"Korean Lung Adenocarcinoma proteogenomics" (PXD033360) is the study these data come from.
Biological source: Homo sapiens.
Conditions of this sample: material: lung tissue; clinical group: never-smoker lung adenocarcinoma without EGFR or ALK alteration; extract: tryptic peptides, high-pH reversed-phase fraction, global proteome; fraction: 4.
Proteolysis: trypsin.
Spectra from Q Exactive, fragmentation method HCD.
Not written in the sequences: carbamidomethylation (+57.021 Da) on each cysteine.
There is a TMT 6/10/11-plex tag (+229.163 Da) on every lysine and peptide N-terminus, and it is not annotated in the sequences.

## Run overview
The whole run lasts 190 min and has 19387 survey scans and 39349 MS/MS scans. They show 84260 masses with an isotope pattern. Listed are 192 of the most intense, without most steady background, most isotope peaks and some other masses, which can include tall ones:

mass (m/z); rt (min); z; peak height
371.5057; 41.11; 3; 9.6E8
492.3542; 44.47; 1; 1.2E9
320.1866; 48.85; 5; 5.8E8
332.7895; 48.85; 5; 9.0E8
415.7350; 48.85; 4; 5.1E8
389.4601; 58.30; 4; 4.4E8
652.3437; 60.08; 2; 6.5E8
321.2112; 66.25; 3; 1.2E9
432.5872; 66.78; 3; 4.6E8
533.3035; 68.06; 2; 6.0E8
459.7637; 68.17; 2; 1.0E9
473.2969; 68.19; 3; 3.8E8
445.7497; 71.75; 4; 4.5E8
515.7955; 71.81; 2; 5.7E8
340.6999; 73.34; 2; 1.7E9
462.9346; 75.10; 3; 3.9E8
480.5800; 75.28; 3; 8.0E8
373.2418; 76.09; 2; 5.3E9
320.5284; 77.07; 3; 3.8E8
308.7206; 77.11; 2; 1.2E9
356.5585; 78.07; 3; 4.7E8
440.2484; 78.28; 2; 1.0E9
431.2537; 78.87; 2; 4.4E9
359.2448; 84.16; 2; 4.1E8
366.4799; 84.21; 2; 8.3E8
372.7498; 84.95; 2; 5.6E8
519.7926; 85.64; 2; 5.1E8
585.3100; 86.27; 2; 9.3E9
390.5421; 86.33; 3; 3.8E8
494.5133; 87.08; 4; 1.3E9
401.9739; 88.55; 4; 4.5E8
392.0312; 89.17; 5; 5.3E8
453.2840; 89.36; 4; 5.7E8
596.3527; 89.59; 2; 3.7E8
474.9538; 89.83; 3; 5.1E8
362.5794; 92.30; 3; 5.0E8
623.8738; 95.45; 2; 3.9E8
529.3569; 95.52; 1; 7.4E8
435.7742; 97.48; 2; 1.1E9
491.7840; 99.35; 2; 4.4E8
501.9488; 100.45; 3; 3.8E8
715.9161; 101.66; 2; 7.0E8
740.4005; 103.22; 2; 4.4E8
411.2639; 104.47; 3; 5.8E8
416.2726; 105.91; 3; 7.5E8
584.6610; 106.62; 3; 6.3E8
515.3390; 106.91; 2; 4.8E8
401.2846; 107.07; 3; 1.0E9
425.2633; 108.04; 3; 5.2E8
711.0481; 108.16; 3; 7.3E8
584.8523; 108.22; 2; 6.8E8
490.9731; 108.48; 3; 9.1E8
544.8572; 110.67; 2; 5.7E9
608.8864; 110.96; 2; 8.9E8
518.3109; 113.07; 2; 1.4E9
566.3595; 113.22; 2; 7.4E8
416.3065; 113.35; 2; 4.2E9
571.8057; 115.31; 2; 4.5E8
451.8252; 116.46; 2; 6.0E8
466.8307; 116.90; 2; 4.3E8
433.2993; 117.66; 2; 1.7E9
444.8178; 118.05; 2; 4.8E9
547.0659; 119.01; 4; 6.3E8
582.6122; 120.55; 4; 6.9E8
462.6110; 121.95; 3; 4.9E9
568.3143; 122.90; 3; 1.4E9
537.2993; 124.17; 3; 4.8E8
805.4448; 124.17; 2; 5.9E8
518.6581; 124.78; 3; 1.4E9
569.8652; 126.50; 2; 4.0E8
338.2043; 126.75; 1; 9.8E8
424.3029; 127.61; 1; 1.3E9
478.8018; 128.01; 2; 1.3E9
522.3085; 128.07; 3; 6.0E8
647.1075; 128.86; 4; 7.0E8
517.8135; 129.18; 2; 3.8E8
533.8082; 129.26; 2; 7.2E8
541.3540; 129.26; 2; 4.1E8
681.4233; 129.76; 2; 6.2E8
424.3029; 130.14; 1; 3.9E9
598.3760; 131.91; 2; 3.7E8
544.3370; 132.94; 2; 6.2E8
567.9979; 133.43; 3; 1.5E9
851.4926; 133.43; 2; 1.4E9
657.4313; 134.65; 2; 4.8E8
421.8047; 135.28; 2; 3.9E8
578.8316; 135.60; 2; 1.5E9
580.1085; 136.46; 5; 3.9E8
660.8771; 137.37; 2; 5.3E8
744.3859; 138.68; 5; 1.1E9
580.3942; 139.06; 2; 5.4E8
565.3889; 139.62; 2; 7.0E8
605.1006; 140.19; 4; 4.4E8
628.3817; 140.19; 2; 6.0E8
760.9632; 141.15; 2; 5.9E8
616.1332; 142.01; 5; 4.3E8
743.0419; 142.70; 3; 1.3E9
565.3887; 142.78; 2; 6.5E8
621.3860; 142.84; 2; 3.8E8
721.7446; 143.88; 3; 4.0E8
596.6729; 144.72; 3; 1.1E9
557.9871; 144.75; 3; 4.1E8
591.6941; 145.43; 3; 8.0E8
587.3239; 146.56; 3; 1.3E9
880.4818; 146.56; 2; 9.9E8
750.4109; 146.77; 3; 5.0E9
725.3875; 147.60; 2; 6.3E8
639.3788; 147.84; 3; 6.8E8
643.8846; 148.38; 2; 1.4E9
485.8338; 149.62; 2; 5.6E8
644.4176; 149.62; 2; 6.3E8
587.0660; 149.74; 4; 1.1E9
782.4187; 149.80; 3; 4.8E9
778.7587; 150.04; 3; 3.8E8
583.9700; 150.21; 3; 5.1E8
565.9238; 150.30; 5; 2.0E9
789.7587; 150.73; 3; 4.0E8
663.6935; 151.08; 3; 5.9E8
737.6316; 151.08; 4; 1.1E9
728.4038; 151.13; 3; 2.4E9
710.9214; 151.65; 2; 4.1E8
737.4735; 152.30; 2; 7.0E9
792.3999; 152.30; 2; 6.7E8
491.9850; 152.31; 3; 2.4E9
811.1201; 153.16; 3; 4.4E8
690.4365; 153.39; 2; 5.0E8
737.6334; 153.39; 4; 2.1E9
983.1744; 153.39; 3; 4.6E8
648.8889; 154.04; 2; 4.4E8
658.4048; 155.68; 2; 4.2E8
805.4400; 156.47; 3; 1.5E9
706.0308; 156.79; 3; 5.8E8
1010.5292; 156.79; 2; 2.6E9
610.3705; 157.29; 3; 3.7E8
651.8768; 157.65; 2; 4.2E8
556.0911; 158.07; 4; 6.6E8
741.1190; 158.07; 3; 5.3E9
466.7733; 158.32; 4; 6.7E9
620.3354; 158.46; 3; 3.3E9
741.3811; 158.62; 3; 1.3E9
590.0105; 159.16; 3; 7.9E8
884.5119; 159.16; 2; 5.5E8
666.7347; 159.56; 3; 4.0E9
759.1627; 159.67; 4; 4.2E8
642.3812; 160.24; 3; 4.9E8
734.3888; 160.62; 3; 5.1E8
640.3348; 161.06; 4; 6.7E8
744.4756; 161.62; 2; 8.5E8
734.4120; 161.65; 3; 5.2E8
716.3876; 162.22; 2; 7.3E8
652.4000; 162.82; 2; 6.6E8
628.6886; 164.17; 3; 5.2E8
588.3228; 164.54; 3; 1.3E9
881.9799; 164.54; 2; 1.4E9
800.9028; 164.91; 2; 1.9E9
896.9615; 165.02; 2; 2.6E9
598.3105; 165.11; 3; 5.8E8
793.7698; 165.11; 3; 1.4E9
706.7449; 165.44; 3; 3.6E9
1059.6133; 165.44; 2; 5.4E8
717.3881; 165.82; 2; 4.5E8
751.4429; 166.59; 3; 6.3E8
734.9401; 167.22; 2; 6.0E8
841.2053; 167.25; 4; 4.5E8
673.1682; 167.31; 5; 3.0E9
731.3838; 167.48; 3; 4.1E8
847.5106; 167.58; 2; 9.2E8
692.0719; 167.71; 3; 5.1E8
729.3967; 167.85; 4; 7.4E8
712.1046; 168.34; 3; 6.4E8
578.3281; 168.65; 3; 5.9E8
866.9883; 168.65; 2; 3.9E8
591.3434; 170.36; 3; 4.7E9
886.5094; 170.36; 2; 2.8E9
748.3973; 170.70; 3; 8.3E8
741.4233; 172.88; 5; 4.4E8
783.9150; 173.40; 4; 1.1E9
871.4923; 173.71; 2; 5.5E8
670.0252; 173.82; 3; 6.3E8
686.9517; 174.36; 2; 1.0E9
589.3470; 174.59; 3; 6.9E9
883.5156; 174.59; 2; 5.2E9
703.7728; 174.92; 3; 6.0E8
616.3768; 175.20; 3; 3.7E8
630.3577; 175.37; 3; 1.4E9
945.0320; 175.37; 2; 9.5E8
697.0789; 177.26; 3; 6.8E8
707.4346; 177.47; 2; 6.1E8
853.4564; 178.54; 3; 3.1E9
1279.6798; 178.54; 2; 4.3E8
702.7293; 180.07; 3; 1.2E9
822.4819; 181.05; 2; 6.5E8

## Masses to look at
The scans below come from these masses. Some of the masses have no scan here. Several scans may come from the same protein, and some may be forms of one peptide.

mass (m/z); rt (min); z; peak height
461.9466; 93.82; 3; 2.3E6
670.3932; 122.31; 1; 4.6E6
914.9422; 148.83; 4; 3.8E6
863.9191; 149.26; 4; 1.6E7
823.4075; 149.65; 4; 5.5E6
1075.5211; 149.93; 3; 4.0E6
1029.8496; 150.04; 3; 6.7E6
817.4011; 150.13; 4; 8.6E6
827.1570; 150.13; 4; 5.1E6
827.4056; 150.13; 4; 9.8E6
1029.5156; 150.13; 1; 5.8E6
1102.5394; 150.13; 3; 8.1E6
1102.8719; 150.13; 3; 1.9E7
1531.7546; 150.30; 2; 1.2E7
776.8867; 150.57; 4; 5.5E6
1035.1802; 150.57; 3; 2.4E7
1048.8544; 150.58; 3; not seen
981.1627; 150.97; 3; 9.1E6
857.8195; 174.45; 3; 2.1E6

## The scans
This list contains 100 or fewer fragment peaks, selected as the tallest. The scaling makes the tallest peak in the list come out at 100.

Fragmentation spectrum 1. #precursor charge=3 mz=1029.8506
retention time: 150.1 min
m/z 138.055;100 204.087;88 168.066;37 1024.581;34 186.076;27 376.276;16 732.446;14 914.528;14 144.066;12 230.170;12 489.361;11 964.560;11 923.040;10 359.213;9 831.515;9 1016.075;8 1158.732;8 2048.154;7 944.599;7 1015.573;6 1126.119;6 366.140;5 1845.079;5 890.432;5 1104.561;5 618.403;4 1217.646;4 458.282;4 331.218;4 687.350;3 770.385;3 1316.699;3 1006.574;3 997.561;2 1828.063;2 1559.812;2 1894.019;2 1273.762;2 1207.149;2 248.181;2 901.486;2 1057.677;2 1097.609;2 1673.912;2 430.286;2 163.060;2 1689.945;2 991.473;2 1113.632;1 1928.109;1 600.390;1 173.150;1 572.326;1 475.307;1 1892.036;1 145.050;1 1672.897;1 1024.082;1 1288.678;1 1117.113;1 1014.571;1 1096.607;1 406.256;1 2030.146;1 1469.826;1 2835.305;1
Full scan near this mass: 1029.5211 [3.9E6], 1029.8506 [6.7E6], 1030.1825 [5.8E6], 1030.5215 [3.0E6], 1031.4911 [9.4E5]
Annotated peaks:
m/z 376.276: y1
m/z 489.361: y2
m/z 618.403: y3
m/z 732.446: y4
m/z 831.515: y5
m/z 944.599: y6
m/z 1057.677: y7
m/z 1158.732: y8
m/z 1273.762: y9
m/z 359.213: b1
m/z 458.282: b2
m/z 572.326: b3
m/z 687.350: b4
m/z 901.486: b6
m/z 1014.571: b7
m/z 1113.632: b8
m/z 600.390: y3-H2O
m/z 770.385: b5-H2O
m/z 1096.607: b8-NH3
m/z 331.218: a1
m/z 430.286: a2
m/z 138.055: ox HexNAc fragment
m/z 144.066: ox HexNAc fragment
m/z 168.066: ox HexNAc-2H2O
m/z 186.076: ox HexNAc-H2O
m/z 204.087: ox HexNAc
m/z 366.140: ox HexHexNAc
m/z 923.040: Y0(2+)
m/z 1024.581: Y1(2+)
m/z 1097.609: Y1+Fuc(2+)
m/z 1126.119: Y2(2+)
m/z 1207.149: Y3(2+)
m/z 1845.079: Y0
m/z 2048.154: Y1
m/z 230.170: tag ion
m/z 1015.573: b7+i
Proposed sequence: EVN[Glycan:HexNAc3Hex3Fuc1]DTLLVNELK at M+1 (very likely, 90%)

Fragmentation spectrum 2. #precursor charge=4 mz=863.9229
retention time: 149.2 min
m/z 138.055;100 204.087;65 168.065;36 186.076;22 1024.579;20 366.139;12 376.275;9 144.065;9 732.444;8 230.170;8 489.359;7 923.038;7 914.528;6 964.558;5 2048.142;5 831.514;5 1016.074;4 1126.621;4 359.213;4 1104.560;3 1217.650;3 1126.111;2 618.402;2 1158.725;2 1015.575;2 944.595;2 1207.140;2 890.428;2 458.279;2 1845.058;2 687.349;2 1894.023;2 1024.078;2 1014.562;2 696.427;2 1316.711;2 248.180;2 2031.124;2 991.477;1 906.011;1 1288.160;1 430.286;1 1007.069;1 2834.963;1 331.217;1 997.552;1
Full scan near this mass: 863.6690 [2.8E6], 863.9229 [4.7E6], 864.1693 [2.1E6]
Annotated peaks:
m/z 376.275: y1
m/z 489.359: y2
m/z 618.402: y3
m/z 732.444: y4
m/z 831.514: y5
m/z 944.595: y6
m/z 1158.725: y8
m/z 359.213: b1
m/z 458.279: b2
m/z 687.349: b4
m/z 1014.562: b7
m/z 331.217: a1
m/z 430.286: a2
m/z 138.055: ox HexNAc fragment
m/z 144.065: ox HexNAc fragment
m/z 168.065: ox HexNAc-2H2O
m/z 186.076: ox HexNAc-H2O
m/z 204.087: ox HexNAc
m/z 366.139: ox HexHexNAc
m/z 923.038: Y0(2+)
m/z 1024.579: Y1(2+)
m/z 1126.111: Y2(2+)
m/z 1207.140: Y3(2+)
m/z 1288.160: Y4(2+)
m/z 1845.058: Y0
m/z 2048.142: Y1
m/z 230.170: tag ion
m/z 1126.621: Y2(2+)+i
Proposed sequence: EVNDTLLVNELK carrying about 1607 Da of N-glycan of unsettled composition, taking the precursor as the M+1 isotope peak (very likely, 90%)

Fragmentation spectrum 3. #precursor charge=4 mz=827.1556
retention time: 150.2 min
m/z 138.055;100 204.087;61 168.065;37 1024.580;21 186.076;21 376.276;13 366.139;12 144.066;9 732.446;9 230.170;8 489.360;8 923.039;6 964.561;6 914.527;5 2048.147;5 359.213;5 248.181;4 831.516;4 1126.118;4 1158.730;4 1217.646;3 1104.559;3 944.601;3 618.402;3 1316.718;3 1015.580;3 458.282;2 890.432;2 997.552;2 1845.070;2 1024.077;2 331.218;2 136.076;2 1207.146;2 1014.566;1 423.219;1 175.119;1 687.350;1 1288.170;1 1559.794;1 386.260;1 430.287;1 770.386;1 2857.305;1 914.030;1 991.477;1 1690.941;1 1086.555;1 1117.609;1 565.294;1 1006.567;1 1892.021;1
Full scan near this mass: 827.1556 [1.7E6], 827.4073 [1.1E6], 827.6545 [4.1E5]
Annotated peaks:
m/z 376.276: y1
m/z 489.360: y2
m/z 618.402: y3
m/z 732.446: y4
m/z 831.516: y5
m/z 944.601: y6
m/z 1158.730: y8
m/z 359.213: b1
m/z 458.282: b2
m/z 687.350: b4
m/z 1014.566: b7
m/z 770.386: b5-H2O
m/z 331.218: a1
m/z 430.287: a2
m/z 138.055: ox HexNAc fragment
m/z 144.066: ox HexNAc fragment
m/z 168.065: ox HexNAc-2H2O
m/z 186.076: ox HexNAc-H2O
m/z 204.087: ox HexNAc
m/z 366.139: ox HexHexNAc
m/z 923.039: Y0(2+)
m/z 1024.580: Y1(2+)
m/z 1126.118: Y2(2+)
m/z 1207.146: Y3(2+)
m/z 1288.170: Y4(2+)
m/z 1845.070: Y0
m/z 2048.147: Y1
m/z 230.170: tag ion
Proposed sequence: EVN[Glycan:HexNAc4Hex4]DTLLVNELK (very likely, 90%)

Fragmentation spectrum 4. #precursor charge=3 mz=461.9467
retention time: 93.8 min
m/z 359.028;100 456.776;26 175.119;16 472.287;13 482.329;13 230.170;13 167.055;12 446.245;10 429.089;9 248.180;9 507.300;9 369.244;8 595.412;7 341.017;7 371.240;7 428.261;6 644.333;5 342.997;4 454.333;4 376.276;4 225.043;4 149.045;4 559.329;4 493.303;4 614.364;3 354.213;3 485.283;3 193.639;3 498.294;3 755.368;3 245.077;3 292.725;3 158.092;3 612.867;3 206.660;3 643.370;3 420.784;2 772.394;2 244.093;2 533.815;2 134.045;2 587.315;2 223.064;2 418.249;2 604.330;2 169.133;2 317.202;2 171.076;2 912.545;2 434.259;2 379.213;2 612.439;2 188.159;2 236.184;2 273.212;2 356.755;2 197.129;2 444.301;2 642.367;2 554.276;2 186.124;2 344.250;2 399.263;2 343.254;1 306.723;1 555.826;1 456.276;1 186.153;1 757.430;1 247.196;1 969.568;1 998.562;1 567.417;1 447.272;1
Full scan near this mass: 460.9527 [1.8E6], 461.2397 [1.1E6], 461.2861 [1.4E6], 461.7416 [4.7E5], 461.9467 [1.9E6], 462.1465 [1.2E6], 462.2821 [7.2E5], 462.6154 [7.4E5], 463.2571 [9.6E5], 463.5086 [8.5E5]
Annotated peaks:
m/z 175.119: y1
m/z 371.240: y3
m/z 186.124: y3(2+)
m/z 472.287: y4
m/z 587.315: y5
m/z 644.333: y6
m/z 772.394: y7
m/z 998.562: y9
m/z 193.639: b1(2+)
m/z 612.439: b3
m/z 306.723: b3(2+)
m/z 399.263: b5(2+)
m/z 912.545: b6
m/z 456.776: b6(2+)
m/z 507.300: b7(2+)
m/z 555.826: b8(2+)
m/z 158.092: y1-NH3
m/z 354.213: y3-NH3
m/z 755.368: y7-NH3
m/z 482.329: b2-NH3
m/z 595.412: b3-NH3
m/z 498.294: b7-H2O(2+)
m/z 456.276: parent-NH3(3+)
m/z 230.170: tag ion
Proposed sequence: RLLQGDTPVR (near certain, 99%)

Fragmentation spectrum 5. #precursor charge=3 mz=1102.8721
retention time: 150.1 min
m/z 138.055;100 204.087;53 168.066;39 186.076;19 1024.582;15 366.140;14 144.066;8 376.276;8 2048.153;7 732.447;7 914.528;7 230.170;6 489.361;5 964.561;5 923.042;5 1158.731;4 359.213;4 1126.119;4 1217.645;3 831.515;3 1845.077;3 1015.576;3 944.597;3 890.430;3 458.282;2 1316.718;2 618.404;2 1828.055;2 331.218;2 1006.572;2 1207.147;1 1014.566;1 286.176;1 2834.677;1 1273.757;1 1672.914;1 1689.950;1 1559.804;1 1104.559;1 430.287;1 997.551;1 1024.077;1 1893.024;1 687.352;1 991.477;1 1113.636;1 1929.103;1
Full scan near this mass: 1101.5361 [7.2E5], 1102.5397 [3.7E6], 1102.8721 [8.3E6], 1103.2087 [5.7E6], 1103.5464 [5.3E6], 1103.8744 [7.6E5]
Annotated peaks:
m/z 376.276: y1
m/z 489.361: y2
m/z 618.404: y3
m/z 732.447: y4
m/z 831.515: y5
m/z 944.597: y6
m/z 1158.731: y8
m/z 1273.757: y9
m/z 359.213: b1
m/z 458.282: b2
m/z 687.352: b4
m/z 1014.566: b7
m/z 1113.636: b8
m/z 331.218: a1
m/z 430.287: a2
m/z 138.055: ox HexNAc fragment
m/z 144.066: ox HexNAc fragment
m/z 168.066: ox HexNAc-2H2O
m/z 186.076: ox HexNAc-H2O
m/z 204.087: ox HexNAc
m/z 366.140: ox HexHexNAc
m/z 923.042: Y0(2+)
m/z 1024.582: Y1(2+)
m/z 1126.119: Y2(2+)
m/z 1207.147: Y3(2+)
m/z 1845.077: Y0
m/z 2048.153: Y1
m/z 230.170: tag ion
m/z 1015.576: b7+i
Proposed sequence: EVN[Glycan:HexNAc4Hex4]DTLLVNELK at M+1 (very likely, 90%)

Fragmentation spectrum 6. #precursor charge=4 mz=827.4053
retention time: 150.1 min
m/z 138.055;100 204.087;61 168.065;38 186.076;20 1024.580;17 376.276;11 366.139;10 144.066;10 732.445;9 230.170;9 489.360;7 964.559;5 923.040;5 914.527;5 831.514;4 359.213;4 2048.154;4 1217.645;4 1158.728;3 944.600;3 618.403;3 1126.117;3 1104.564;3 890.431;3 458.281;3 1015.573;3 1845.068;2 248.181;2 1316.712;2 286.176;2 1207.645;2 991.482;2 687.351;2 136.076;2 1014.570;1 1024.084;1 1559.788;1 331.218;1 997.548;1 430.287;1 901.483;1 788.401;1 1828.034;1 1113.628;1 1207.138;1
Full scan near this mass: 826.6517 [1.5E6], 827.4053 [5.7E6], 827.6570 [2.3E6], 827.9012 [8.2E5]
Annotated peaks:
m/z 376.276: y1
m/z 489.360: y2
m/z 618.403: y3
m/z 732.445: y4
m/z 831.514: y5
m/z 944.600: y6
m/z 1158.728: y8
m/z 359.213: b1
m/z 458.281: b2
m/z 687.351: b4
m/z 788.401: b5
m/z 901.483: b6
m/z 1014.570: b7
m/z 1113.628: b8
m/z 997.548: b7-NH3
m/z 331.218: a1
m/z 430.287: a2
m/z 138.055: ox HexNAc fragment
m/z 144.066: ox HexNAc fragment
m/z 168.065: ox HexNAc-2H2O
m/z 186.076: ox HexNAc-H2O
m/z 204.087: ox HexNAc
m/z 366.139: ox HexHexNAc
m/z 923.040: Y0(2+)
m/z 1024.580: Y1(2+)
m/z 1126.117: Y2(2+)
m/z 1207.138: Y3(2+)
m/z 1845.068: Y0
m/z 2048.154: Y1
m/z 230.170: tag ion
m/z 1015.573: b7+i
m/z 1207.645: Y3(2+)+i
Proposed sequence: EVN[Glycan:HexNAc4Hex4]DTLLVNELK at M+1 (very likely, 90%)

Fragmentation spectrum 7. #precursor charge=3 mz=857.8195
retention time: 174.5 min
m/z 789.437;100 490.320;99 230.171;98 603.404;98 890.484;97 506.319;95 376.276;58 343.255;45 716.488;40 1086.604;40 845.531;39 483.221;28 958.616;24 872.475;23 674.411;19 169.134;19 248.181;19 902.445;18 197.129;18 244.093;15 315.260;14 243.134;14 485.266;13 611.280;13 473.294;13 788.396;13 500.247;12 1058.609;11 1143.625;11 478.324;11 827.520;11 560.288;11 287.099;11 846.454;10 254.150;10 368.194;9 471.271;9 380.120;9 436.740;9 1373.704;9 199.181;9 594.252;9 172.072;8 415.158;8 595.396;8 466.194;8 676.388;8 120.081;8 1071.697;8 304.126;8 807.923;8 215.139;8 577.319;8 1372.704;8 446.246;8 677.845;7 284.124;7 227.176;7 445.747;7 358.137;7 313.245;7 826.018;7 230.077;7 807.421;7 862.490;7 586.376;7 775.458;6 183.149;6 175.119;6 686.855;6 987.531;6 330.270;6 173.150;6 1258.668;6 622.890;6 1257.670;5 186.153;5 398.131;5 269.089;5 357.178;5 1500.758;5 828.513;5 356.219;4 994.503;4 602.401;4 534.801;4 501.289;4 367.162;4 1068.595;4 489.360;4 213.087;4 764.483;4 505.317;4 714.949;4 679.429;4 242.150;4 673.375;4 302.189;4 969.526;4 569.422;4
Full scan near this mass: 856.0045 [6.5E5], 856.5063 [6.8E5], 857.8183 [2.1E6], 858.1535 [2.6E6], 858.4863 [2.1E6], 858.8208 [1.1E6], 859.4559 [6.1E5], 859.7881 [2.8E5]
Annotated peaks:
m/z 376.276: y1
m/z 490.320: y2
m/z 603.404: y3
m/z 716.488: y4
m/z 845.531: y5
m/z 958.616: y6
m/z 1071.697: y7
m/z 343.255: b1
m/z 506.319: b2
m/z 674.411: b4
m/z 789.437: b5
m/z 890.484: b6
m/z 987.531: b7
m/z 1086.604: b8
m/z 1143.625: b9
m/z 1257.670: b10
m/z 1372.704: b11
m/z 1500.758: b12
m/z 473.294: y2-NH3
m/z 586.376: y3-NH3
m/z 827.520: y5-H2O
m/z 872.475: b6-H2O
m/z 969.526: b7-H2O
m/z 1068.595: b8-H2O
m/z 315.260: a1
m/z 478.324: a2
m/z 862.490: a6
m/z 1058.609: a8
m/z 169.134: internal PV-CO
m/z 172.072: internal GN
m/z 197.129: internal PV
m/z 199.181: internal LL-CO
m/z 215.139: internal LE-CO
m/z 227.176: internal LL
m/z 230.077: internal ND
m/z 242.150: internal QL
m/z 243.134: internal LE
m/z 244.093: internal DQ
m/z 254.150: internal PVG
m/z 284.124: internal PAD
m/z 287.099: internal GND
m/z 356.219: internal LLE
m/z 357.178: internal DQL
m/z 358.137: internal NDQ
m/z 368.194: internal PVGN
m/z 415.158: internal GNDQ
m/z 483.221: internal PVGND
m/z 611.280: internal PVGNDQ
m/z 230.171: tag ion
m/z 1258.668: b10+i
m/z 1373.704: b11+i
Proposed sequence: LYPADTPVGNDQLLEILNK (near certain, 99%)

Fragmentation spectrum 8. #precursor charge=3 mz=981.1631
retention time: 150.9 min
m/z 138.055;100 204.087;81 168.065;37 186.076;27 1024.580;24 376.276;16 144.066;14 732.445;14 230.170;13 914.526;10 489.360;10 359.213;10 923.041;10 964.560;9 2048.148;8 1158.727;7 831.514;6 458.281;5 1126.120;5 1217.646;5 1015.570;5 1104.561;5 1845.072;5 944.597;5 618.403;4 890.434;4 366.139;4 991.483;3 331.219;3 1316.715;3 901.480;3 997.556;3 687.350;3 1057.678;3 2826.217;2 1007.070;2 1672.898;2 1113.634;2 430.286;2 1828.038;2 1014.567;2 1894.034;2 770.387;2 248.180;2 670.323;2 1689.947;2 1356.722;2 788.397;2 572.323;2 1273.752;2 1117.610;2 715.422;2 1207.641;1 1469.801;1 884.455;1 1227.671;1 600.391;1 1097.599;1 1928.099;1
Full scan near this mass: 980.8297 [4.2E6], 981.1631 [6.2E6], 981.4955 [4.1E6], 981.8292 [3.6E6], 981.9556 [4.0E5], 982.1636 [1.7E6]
Annotated peaks:
m/z 376.276: y1
m/z 489.360: y2
m/z 618.403: y3
m/z 732.445: y4
m/z 831.514: y5
m/z 944.597: y6
m/z 1057.678: y7
m/z 1158.727: y8
m/z 1273.752: y9
m/z 359.213: b1
m/z 458.281: b2
m/z 572.323: b3
m/z 687.350: b4
m/z 788.397: b5
m/z 901.480: b6
m/z 1014.567: b7
m/z 1113.634: b8
m/z 1227.671: b9
m/z 1356.722: b10
m/z 1469.801: b11
m/z 600.391: y3-H2O
m/z 715.422: y4-NH3
m/z 670.323: b4-NH3
m/z 770.387: b5-H2O
m/z 884.455: b6-NH3
m/z 331.219: a1
m/z 430.286: a2
m/z 138.055: ox HexNAc fragment
m/z 144.066: ox HexNAc fragment
m/z 168.065: ox HexNAc-2H2O
m/z 186.076: ox HexNAc-H2O
m/z 204.087: ox HexNAc
m/z 366.139: ox HexHexNAc
m/z 923.041: Y0(2+)
m/z 1024.580: Y1(2+)
m/z 1126.120: Y2(2+)
m/z 1845.072: Y0
m/z 2048.148: Y1
m/z 230.170: tag ion
Proposed sequence: EVNDTLLVNELK with an N-glycan of about 1095 Da, composition not settled, taking the precursor as the M+1 isotope peak (very likely, 90%)

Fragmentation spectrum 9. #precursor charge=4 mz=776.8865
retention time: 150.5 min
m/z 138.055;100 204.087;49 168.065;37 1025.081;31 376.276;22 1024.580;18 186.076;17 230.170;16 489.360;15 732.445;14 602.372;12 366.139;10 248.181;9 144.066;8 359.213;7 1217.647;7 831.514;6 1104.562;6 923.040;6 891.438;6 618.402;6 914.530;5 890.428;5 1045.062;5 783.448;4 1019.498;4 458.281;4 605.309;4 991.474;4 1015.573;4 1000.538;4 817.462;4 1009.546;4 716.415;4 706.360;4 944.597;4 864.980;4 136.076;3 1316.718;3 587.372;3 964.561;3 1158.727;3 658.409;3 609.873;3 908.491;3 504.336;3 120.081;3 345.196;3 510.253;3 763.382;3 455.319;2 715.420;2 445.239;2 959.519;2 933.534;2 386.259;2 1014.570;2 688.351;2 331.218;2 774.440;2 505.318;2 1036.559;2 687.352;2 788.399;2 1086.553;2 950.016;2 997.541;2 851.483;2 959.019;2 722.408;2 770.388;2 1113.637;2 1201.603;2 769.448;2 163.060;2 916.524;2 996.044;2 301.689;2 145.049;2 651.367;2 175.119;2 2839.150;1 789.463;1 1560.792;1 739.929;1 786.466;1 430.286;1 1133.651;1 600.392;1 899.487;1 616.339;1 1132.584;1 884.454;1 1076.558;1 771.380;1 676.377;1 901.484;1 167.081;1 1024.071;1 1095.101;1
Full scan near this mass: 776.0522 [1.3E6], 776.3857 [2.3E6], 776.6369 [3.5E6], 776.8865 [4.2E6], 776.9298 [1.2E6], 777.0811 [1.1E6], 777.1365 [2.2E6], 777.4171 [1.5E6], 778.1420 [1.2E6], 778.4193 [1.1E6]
Annotated peaks:
m/z 376.276: y1
m/z 489.360: y2
m/z 618.402: y3
m/z 732.445: y4
m/z 831.514: y5
m/z 944.597: y6
m/z 1158.727: y8
m/z 359.213: b1
m/z 458.281: b2
m/z 687.352: b4
m/z 788.399: b5
m/z 901.484: b6
m/z 1014.570: b7
m/z 1113.637: b8
m/z 600.392: y3-H2O
m/z 715.420: y4-NH3
m/z 770.388: b5-H2O
m/z 884.454: b6-NH3
m/z 997.541: b7-NH3
m/z 331.218: a1
m/z 430.286: a2
m/z 138.055: ox HexNAc fragment
m/z 144.066: ox HexNAc fragment
m/z 168.065: ox HexNAc-2H2O
m/z 186.076: ox HexNAc-H2O
m/z 204.087: ox HexNAc
m/z 366.139: ox HexHexNAc
m/z 923.040: Y0(2+)
m/z 1024.580: Y1(2+)
m/z 230.170: tag ion
m/z 688.351: b4+i
m/z 1015.573: b7+i
m/z 1025.081: Y1(2+)+i
Proposed sequence: EVN[Glycan:HexNAc3Hex4]DTLLVNELK at M+2 (very likely, 90%)

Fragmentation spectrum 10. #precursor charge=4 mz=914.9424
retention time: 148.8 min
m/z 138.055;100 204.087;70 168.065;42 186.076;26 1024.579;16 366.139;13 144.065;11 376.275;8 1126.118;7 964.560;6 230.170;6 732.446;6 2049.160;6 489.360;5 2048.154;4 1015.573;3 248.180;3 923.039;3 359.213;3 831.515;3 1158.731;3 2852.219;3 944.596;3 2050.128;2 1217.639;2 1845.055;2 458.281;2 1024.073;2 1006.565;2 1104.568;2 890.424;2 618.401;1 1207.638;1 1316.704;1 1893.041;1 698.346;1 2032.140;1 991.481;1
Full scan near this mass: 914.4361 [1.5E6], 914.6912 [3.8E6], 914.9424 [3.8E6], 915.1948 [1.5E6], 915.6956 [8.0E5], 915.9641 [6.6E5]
Annotated peaks:
m/z 376.275: y1
m/z 489.360: y2
m/z 618.401: y3
m/z 732.446: y4
m/z 831.515: y5
m/z 944.596: y6
m/z 1158.731: y8
m/z 359.213: b1
m/z 458.281: b2
m/z 138.055: ox HexNAc fragment
m/z 144.065: ox HexNAc fragment
m/z 168.065: ox HexNAc-2H2O
m/z 186.076: ox HexNAc-H2O
m/z 204.087: ox HexNAc
m/z 366.139: ox HexHexNAc
m/z 923.039: Y0(2+)
m/z 1024.579: Y1(2+)
m/z 1126.118: Y2(2+)
m/z 2048.154: Y1
m/z 230.170: tag ion
m/z 2049.160: Y1+i
Proposed sequence: EVNDTLLVNELK with an N-glycan of about 1810 Da, composition not settled, taking the precursor as the M+2 isotope peak (very likely, 90%)

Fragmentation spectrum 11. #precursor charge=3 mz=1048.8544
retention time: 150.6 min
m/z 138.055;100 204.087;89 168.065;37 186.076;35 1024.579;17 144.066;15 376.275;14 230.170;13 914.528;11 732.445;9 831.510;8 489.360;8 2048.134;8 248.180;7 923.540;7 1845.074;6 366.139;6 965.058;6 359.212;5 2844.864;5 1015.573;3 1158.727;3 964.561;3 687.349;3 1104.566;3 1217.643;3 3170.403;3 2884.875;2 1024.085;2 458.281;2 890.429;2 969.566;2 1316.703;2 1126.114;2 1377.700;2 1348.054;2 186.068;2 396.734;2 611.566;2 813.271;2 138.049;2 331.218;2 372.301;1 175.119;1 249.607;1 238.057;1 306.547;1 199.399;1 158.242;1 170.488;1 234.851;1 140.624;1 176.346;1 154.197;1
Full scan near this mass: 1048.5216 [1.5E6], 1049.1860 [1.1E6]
Annotated peaks:
m/z 376.275: y1
m/z 489.360: y2
m/z 732.445: y4
m/z 831.510: y5
m/z 1158.727: y8
m/z 359.212: b1
m/z 458.281: b2
m/z 687.349: b4
m/z 331.218: a1
m/z 138.055: ox HexNAc fragment
m/z 144.066: ox HexNAc fragment
m/z 168.065: ox HexNAc-2H2O
m/z 186.076: ox HexNAc-H2O
m/z 204.087: ox HexNAc
m/z 366.139: ox HexHexNAc
m/z 1024.579: Y1(2+)
m/z 1126.114: Y2(2+)
m/z 1845.074: Y0
m/z 2048.134: Y1
m/z 230.170: tag ion
Proposed sequence: EVN[Glycan:HexNAc4Hex3]DTLLVNELK at M+1 (very likely, 90%)

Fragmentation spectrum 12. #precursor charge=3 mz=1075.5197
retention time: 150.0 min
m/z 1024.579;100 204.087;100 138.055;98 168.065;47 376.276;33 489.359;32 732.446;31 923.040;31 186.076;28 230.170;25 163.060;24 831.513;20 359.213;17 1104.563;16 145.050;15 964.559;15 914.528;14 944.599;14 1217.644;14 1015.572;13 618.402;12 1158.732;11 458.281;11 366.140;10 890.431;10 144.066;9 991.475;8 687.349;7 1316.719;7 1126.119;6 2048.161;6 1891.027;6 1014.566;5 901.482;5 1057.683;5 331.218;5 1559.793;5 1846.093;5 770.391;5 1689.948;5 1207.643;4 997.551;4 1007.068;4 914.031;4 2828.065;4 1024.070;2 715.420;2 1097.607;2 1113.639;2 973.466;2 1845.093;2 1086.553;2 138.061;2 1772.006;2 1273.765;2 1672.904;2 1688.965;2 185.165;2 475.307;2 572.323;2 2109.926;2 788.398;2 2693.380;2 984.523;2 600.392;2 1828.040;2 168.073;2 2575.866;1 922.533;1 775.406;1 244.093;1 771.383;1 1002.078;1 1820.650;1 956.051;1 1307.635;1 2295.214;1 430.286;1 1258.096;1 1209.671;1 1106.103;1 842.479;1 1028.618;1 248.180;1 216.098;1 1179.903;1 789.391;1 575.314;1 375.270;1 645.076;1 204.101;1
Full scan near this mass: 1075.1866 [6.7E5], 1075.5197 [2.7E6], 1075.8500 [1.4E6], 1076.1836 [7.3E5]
Annotated peaks:
m/z 376.276: y1
m/z 489.359: y2
m/z 618.402: y3
m/z 732.446: y4
m/z 831.513: y5
m/z 944.599: y6
m/z 1057.683: y7
m/z 1158.732: y8
m/z 1273.765: y9
m/z 359.213: b1
m/z 458.281: b2
m/z 572.323: b3
m/z 687.349: b4
m/z 788.398: b5
m/z 901.482: b6
m/z 1014.566: b7
m/z 1113.639: b8
m/z 600.392: y3-H2O
m/z 715.420: y4-NH3
m/z 770.391: b5-H2O
m/z 1209.671: b9-H2O
m/z 331.218: a1
m/z 430.286: a2
m/z 138.055: ox HexNAc fragment
m/z 144.066: ox HexNAc fragment
m/z 168.065: ox HexNAc-2H2O
m/z 186.076: ox HexNAc-H2O
m/z 204.087: ox HexNAc
m/z 366.140: ox HexHexNAc
m/z 923.040: Y0(2+)
m/z 1024.579: Y1(2+)
m/z 1126.119: Y2(2+)
m/z 2048.161: Y1
m/z 216.098: internal NE-CO
m/z 244.093: internal NE
m/z 230.170: tag ion
Proposed sequence: EVNDTLLVNELK plus an N-glycan near 1378 Da; its composition is open, taking the precursor as the M+1 isotope peak (very likely, 90%)

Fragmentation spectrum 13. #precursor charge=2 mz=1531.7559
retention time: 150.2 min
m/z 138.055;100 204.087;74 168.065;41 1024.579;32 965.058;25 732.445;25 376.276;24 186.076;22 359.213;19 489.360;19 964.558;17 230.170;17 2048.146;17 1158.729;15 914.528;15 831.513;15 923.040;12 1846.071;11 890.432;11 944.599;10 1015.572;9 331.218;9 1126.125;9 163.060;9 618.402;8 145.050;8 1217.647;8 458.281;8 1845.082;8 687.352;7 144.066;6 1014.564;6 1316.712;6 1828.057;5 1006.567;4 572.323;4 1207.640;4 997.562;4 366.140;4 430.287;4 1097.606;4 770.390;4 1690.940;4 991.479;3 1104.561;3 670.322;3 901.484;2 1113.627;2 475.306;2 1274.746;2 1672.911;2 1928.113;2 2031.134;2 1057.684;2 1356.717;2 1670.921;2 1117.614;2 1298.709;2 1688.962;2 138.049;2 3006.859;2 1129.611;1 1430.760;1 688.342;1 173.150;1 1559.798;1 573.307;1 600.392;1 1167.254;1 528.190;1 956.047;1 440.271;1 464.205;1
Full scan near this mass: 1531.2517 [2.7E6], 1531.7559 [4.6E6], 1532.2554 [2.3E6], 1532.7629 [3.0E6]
Annotated peaks:
m/z 376.276: y1
m/z 489.360: y2
m/z 618.402: y3
m/z 732.445: y4
m/z 831.513: y5
m/z 944.599: y6
m/z 1057.684: y7
m/z 1158.729: y8
m/z 359.213: b1
m/z 458.281: b2
m/z 572.323: b3
m/z 687.352: b4
m/z 901.484: b6
m/z 1014.564: b7
m/z 1113.627: b8
m/z 1356.717: b10
m/z 600.392: y3-H2O
m/z 440.271: b2-H2O
m/z 670.322: b4-NH3
m/z 770.390: b5-H2O
m/z 331.218: a1
m/z 430.287: a2
m/z 138.055: ox HexNAc fragment
m/z 144.066: ox HexNAc fragment
m/z 168.065: ox HexNAc-2H2O
m/z 186.076: ox HexNAc-H2O
m/z 204.087: ox HexNAc
m/z 366.140: ox HexHexNAc
m/z 528.190: ox Hex2HexNAc
m/z 923.040: Y0(2+)
m/z 1024.579: Y1(2+)
m/z 1126.125: Y2(2+)
m/z 1845.082: Y0
m/z 2048.146: Y1
m/z 230.170: tag ion
m/z 1015.572: b7+i
m/z 1846.071: Y0+i
Proposed sequence: EVN[Glycan:HexNAc2Hex5]DTLLVNELK at M+1 (very likely, 90%)

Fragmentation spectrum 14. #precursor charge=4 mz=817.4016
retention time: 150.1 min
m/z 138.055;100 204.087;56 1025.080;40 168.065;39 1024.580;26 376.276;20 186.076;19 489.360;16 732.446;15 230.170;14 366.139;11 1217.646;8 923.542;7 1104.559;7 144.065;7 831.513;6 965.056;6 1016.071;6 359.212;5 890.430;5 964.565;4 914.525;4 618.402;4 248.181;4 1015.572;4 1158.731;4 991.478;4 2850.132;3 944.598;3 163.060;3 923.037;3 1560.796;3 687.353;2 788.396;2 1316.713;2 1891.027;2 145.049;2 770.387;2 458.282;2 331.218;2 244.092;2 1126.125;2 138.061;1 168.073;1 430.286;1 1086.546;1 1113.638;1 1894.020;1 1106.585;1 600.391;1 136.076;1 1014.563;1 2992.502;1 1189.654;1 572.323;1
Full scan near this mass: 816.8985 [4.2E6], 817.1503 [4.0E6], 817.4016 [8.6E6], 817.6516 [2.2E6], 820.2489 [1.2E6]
Annotated peaks:
m/z 376.276: y1
m/z 489.360: y2
m/z 618.402: y3
m/z 732.446: y4
m/z 831.513: y5
m/z 944.598: y6
m/z 1158.731: y8
m/z 359.212: b1
m/z 458.282: b2
m/z 572.323: b3
m/z 687.353: b4
m/z 788.396: b5
m/z 1014.563: b7
m/z 1113.638: b8
m/z 600.391: y3-H2O
m/z 770.387: b5-H2O
m/z 331.218: a1
m/z 430.286: a2
m/z 138.055: ox HexNAc fragment
m/z 144.065: ox HexNAc fragment
m/z 168.065: ox HexNAc-2H2O
m/z 186.076: ox HexNAc-H2O
m/z 204.087: ox HexNAc
m/z 366.139: ox HexHexNAc
m/z 923.037: Y0(2+)
m/z 1024.580: Y1(2+)
m/z 1126.125: Y2(2+)
m/z 244.092: internal NE
m/z 230.170: tag ion
m/z 923.542: Y0(2+)+i
m/z 1015.572: b7+i
m/z 1025.080: Y1(2+)+i
Proposed sequence: EVN[Glycan:HexNAc3Hex5]DTLLVNELK at M+2 (very likely, 90%)

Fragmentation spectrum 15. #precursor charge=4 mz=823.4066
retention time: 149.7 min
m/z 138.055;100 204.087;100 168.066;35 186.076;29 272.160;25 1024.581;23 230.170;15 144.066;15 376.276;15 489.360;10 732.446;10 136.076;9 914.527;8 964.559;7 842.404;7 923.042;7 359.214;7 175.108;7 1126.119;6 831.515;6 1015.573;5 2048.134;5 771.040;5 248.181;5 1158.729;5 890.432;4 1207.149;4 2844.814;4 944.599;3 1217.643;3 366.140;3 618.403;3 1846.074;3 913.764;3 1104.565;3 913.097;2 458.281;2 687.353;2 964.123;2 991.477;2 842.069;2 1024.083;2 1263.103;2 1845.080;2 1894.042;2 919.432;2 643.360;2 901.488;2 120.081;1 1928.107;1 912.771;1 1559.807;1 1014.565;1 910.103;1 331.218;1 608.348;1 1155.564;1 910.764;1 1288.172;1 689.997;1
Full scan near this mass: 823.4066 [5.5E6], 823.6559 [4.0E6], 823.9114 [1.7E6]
Annotated peaks:
m/z 376.276: y1
m/z 489.360: y2
m/z 618.403: y3
m/z 732.446: y4
m/z 831.515: y5
m/z 944.599: y6
m/z 1158.729: y8
m/z 359.214: b1
m/z 458.281: b2
m/z 687.353: b4
m/z 901.488: b6
m/z 1014.565: b7
m/z 331.218: a1
m/z 138.055: ox HexNAc fragment
m/z 144.066: ox HexNAc fragment
m/z 168.066: ox HexNAc-2H2O
m/z 186.076: ox HexNAc-H2O
m/z 204.087: ox HexNAc
m/z 366.140: ox HexHexNAc
m/z 923.042: Y0(2+)
m/z 1024.581: Y1(2+)
m/z 1126.119: Y2(2+)
m/z 1207.149: Y3(2+)
m/z 1288.172: Y4(2+)
m/z 1845.080: Y0
m/z 230.170: tag ion
m/z 1846.074: Y0+i
Proposed sequence: EVNDTLLVNELK, glycosylated (about 1445 Da of glycan, composition uncertain), taking the precursor as the M+1 isotope peak (very likely, 90%)

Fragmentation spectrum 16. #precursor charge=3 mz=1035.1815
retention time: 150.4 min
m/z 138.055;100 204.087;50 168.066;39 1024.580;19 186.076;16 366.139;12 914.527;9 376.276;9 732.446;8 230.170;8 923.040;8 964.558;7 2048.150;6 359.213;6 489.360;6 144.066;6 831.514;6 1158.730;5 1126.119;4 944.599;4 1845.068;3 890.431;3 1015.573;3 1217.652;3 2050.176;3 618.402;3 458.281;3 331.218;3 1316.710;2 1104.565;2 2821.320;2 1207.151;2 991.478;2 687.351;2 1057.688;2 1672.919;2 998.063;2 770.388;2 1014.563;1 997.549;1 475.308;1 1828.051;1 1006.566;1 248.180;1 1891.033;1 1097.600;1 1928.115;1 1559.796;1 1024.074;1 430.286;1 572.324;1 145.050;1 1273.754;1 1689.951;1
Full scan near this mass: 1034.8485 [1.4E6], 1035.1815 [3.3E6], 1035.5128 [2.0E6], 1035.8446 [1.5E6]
Annotated peaks:
m/z 376.276: y1
m/z 489.360: y2
m/z 618.402: y3
m/z 732.446: y4
m/z 831.514: y5
m/z 944.599: y6
m/z 1057.688: y7
m/z 1158.730: y8
m/z 1273.754: y9
m/z 359.213: b1
m/z 458.281: b2
m/z 572.324: b3
m/z 687.351: b4
m/z 1014.563: b7
m/z 770.388: b5-H2O
m/z 997.549: b7-NH3
m/z 331.218: a1
m/z 430.286: a2
m/z 138.055: ox HexNAc fragment
m/z 144.066: ox HexNAc fragment
m/z 168.066: ox HexNAc-2H2O
m/z 186.076: ox HexNAc-H2O
m/z 204.087: ox HexNAc
m/z 366.139: ox HexHexNAc
m/z 923.040: Y0(2+)
m/z 1024.580: Y1(2+)
m/z 1126.119: Y2(2+)
m/z 1207.151: Y3(2+)
m/z 1845.068: Y0
m/z 2048.150: Y1
m/z 230.170: tag ion
Proposed sequence: EVNDTLLVNELK carrying about 1257 Da of N-glycan of unsettled composition, taking the precursor as the M+1 isotope peak (very likely, 90%)

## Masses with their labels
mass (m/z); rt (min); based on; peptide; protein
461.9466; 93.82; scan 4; RLLQGDTPVR; POSTN
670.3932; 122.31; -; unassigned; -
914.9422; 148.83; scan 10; EVNDTLLVNELK carrying about 1810 Da of N-glycan of unsettled composition, taking the precursor as the M+2 isotope peak; POSTN
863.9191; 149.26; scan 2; EVNDTLLVNELK, glycosylated (about 1607 Da of glycan, composition uncertain), taking the precursor as the M+1 isotope peak; POSTN
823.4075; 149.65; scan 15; EVNDTLLVNELK plus an N-glycan near 1445 Da; its composition is open, taking the precursor as the M+1 isotope peak; POSTN
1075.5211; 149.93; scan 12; EVNDTLLVNELK, glycosylated (about 1378 Da of glycan, composition uncertain), taking the precursor as the M+1 isotope peak; POSTN
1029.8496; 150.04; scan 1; EVN[Glycan:HexNAc3Hex3Fuc1]DTLLVNELK at M+1; POSTN
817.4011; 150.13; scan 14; EVN[Glycan:HexNAc3Hex5]DTLLVNELK at M+2; POSTN
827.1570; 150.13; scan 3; EVN[Glycan:HexNAc4Hex4]DTLLVNELK; POSTN
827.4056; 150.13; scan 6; EVN[Glycan:HexNAc4Hex4]DTLLVNELK at M+1; POSTN
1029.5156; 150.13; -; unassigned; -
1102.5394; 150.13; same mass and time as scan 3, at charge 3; EVN[Glycan:HexNAc4Hex4]DTLLVNELK; POSTN
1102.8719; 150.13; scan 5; EVN[Glycan:HexNAc4Hex4]DTLLVNELK at M+1; POSTN
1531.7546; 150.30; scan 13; EVN[Glycan:HexNAc2Hex5]DTLLVNELK at M+1; POSTN
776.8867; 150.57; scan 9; EVN[Glycan:HexNAc3Hex4]DTLLVNELK at M+2; POSTN
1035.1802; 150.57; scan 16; EVNDTLLVNELK with an N-glycan of about 1257 Da, composition not settled, taking the precursor as the M+1 isotope peak; POSTN
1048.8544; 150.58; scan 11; EVN[Glycan:HexNAc4Hex3]DTLLVNELK at M+1; POSTN
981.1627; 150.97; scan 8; EVNDTLLVNELK with an N-glycan of about 1095 Da, composition not settled, taking the precursor as the M+1 isotope peak; POSTN
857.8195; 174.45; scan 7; LYPADTPVGNDQLLEILNK; POSTN

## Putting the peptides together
- Scans 1, 2, 3, 4, 5, 6, 7, 8, 9, 10, 11, 12, 13, 14, 15 and 16: 3 peptides of Periostin (POSTN, Q15063). These scans cover residues 597-608, 628-646 and 806-815 of its 836 residues.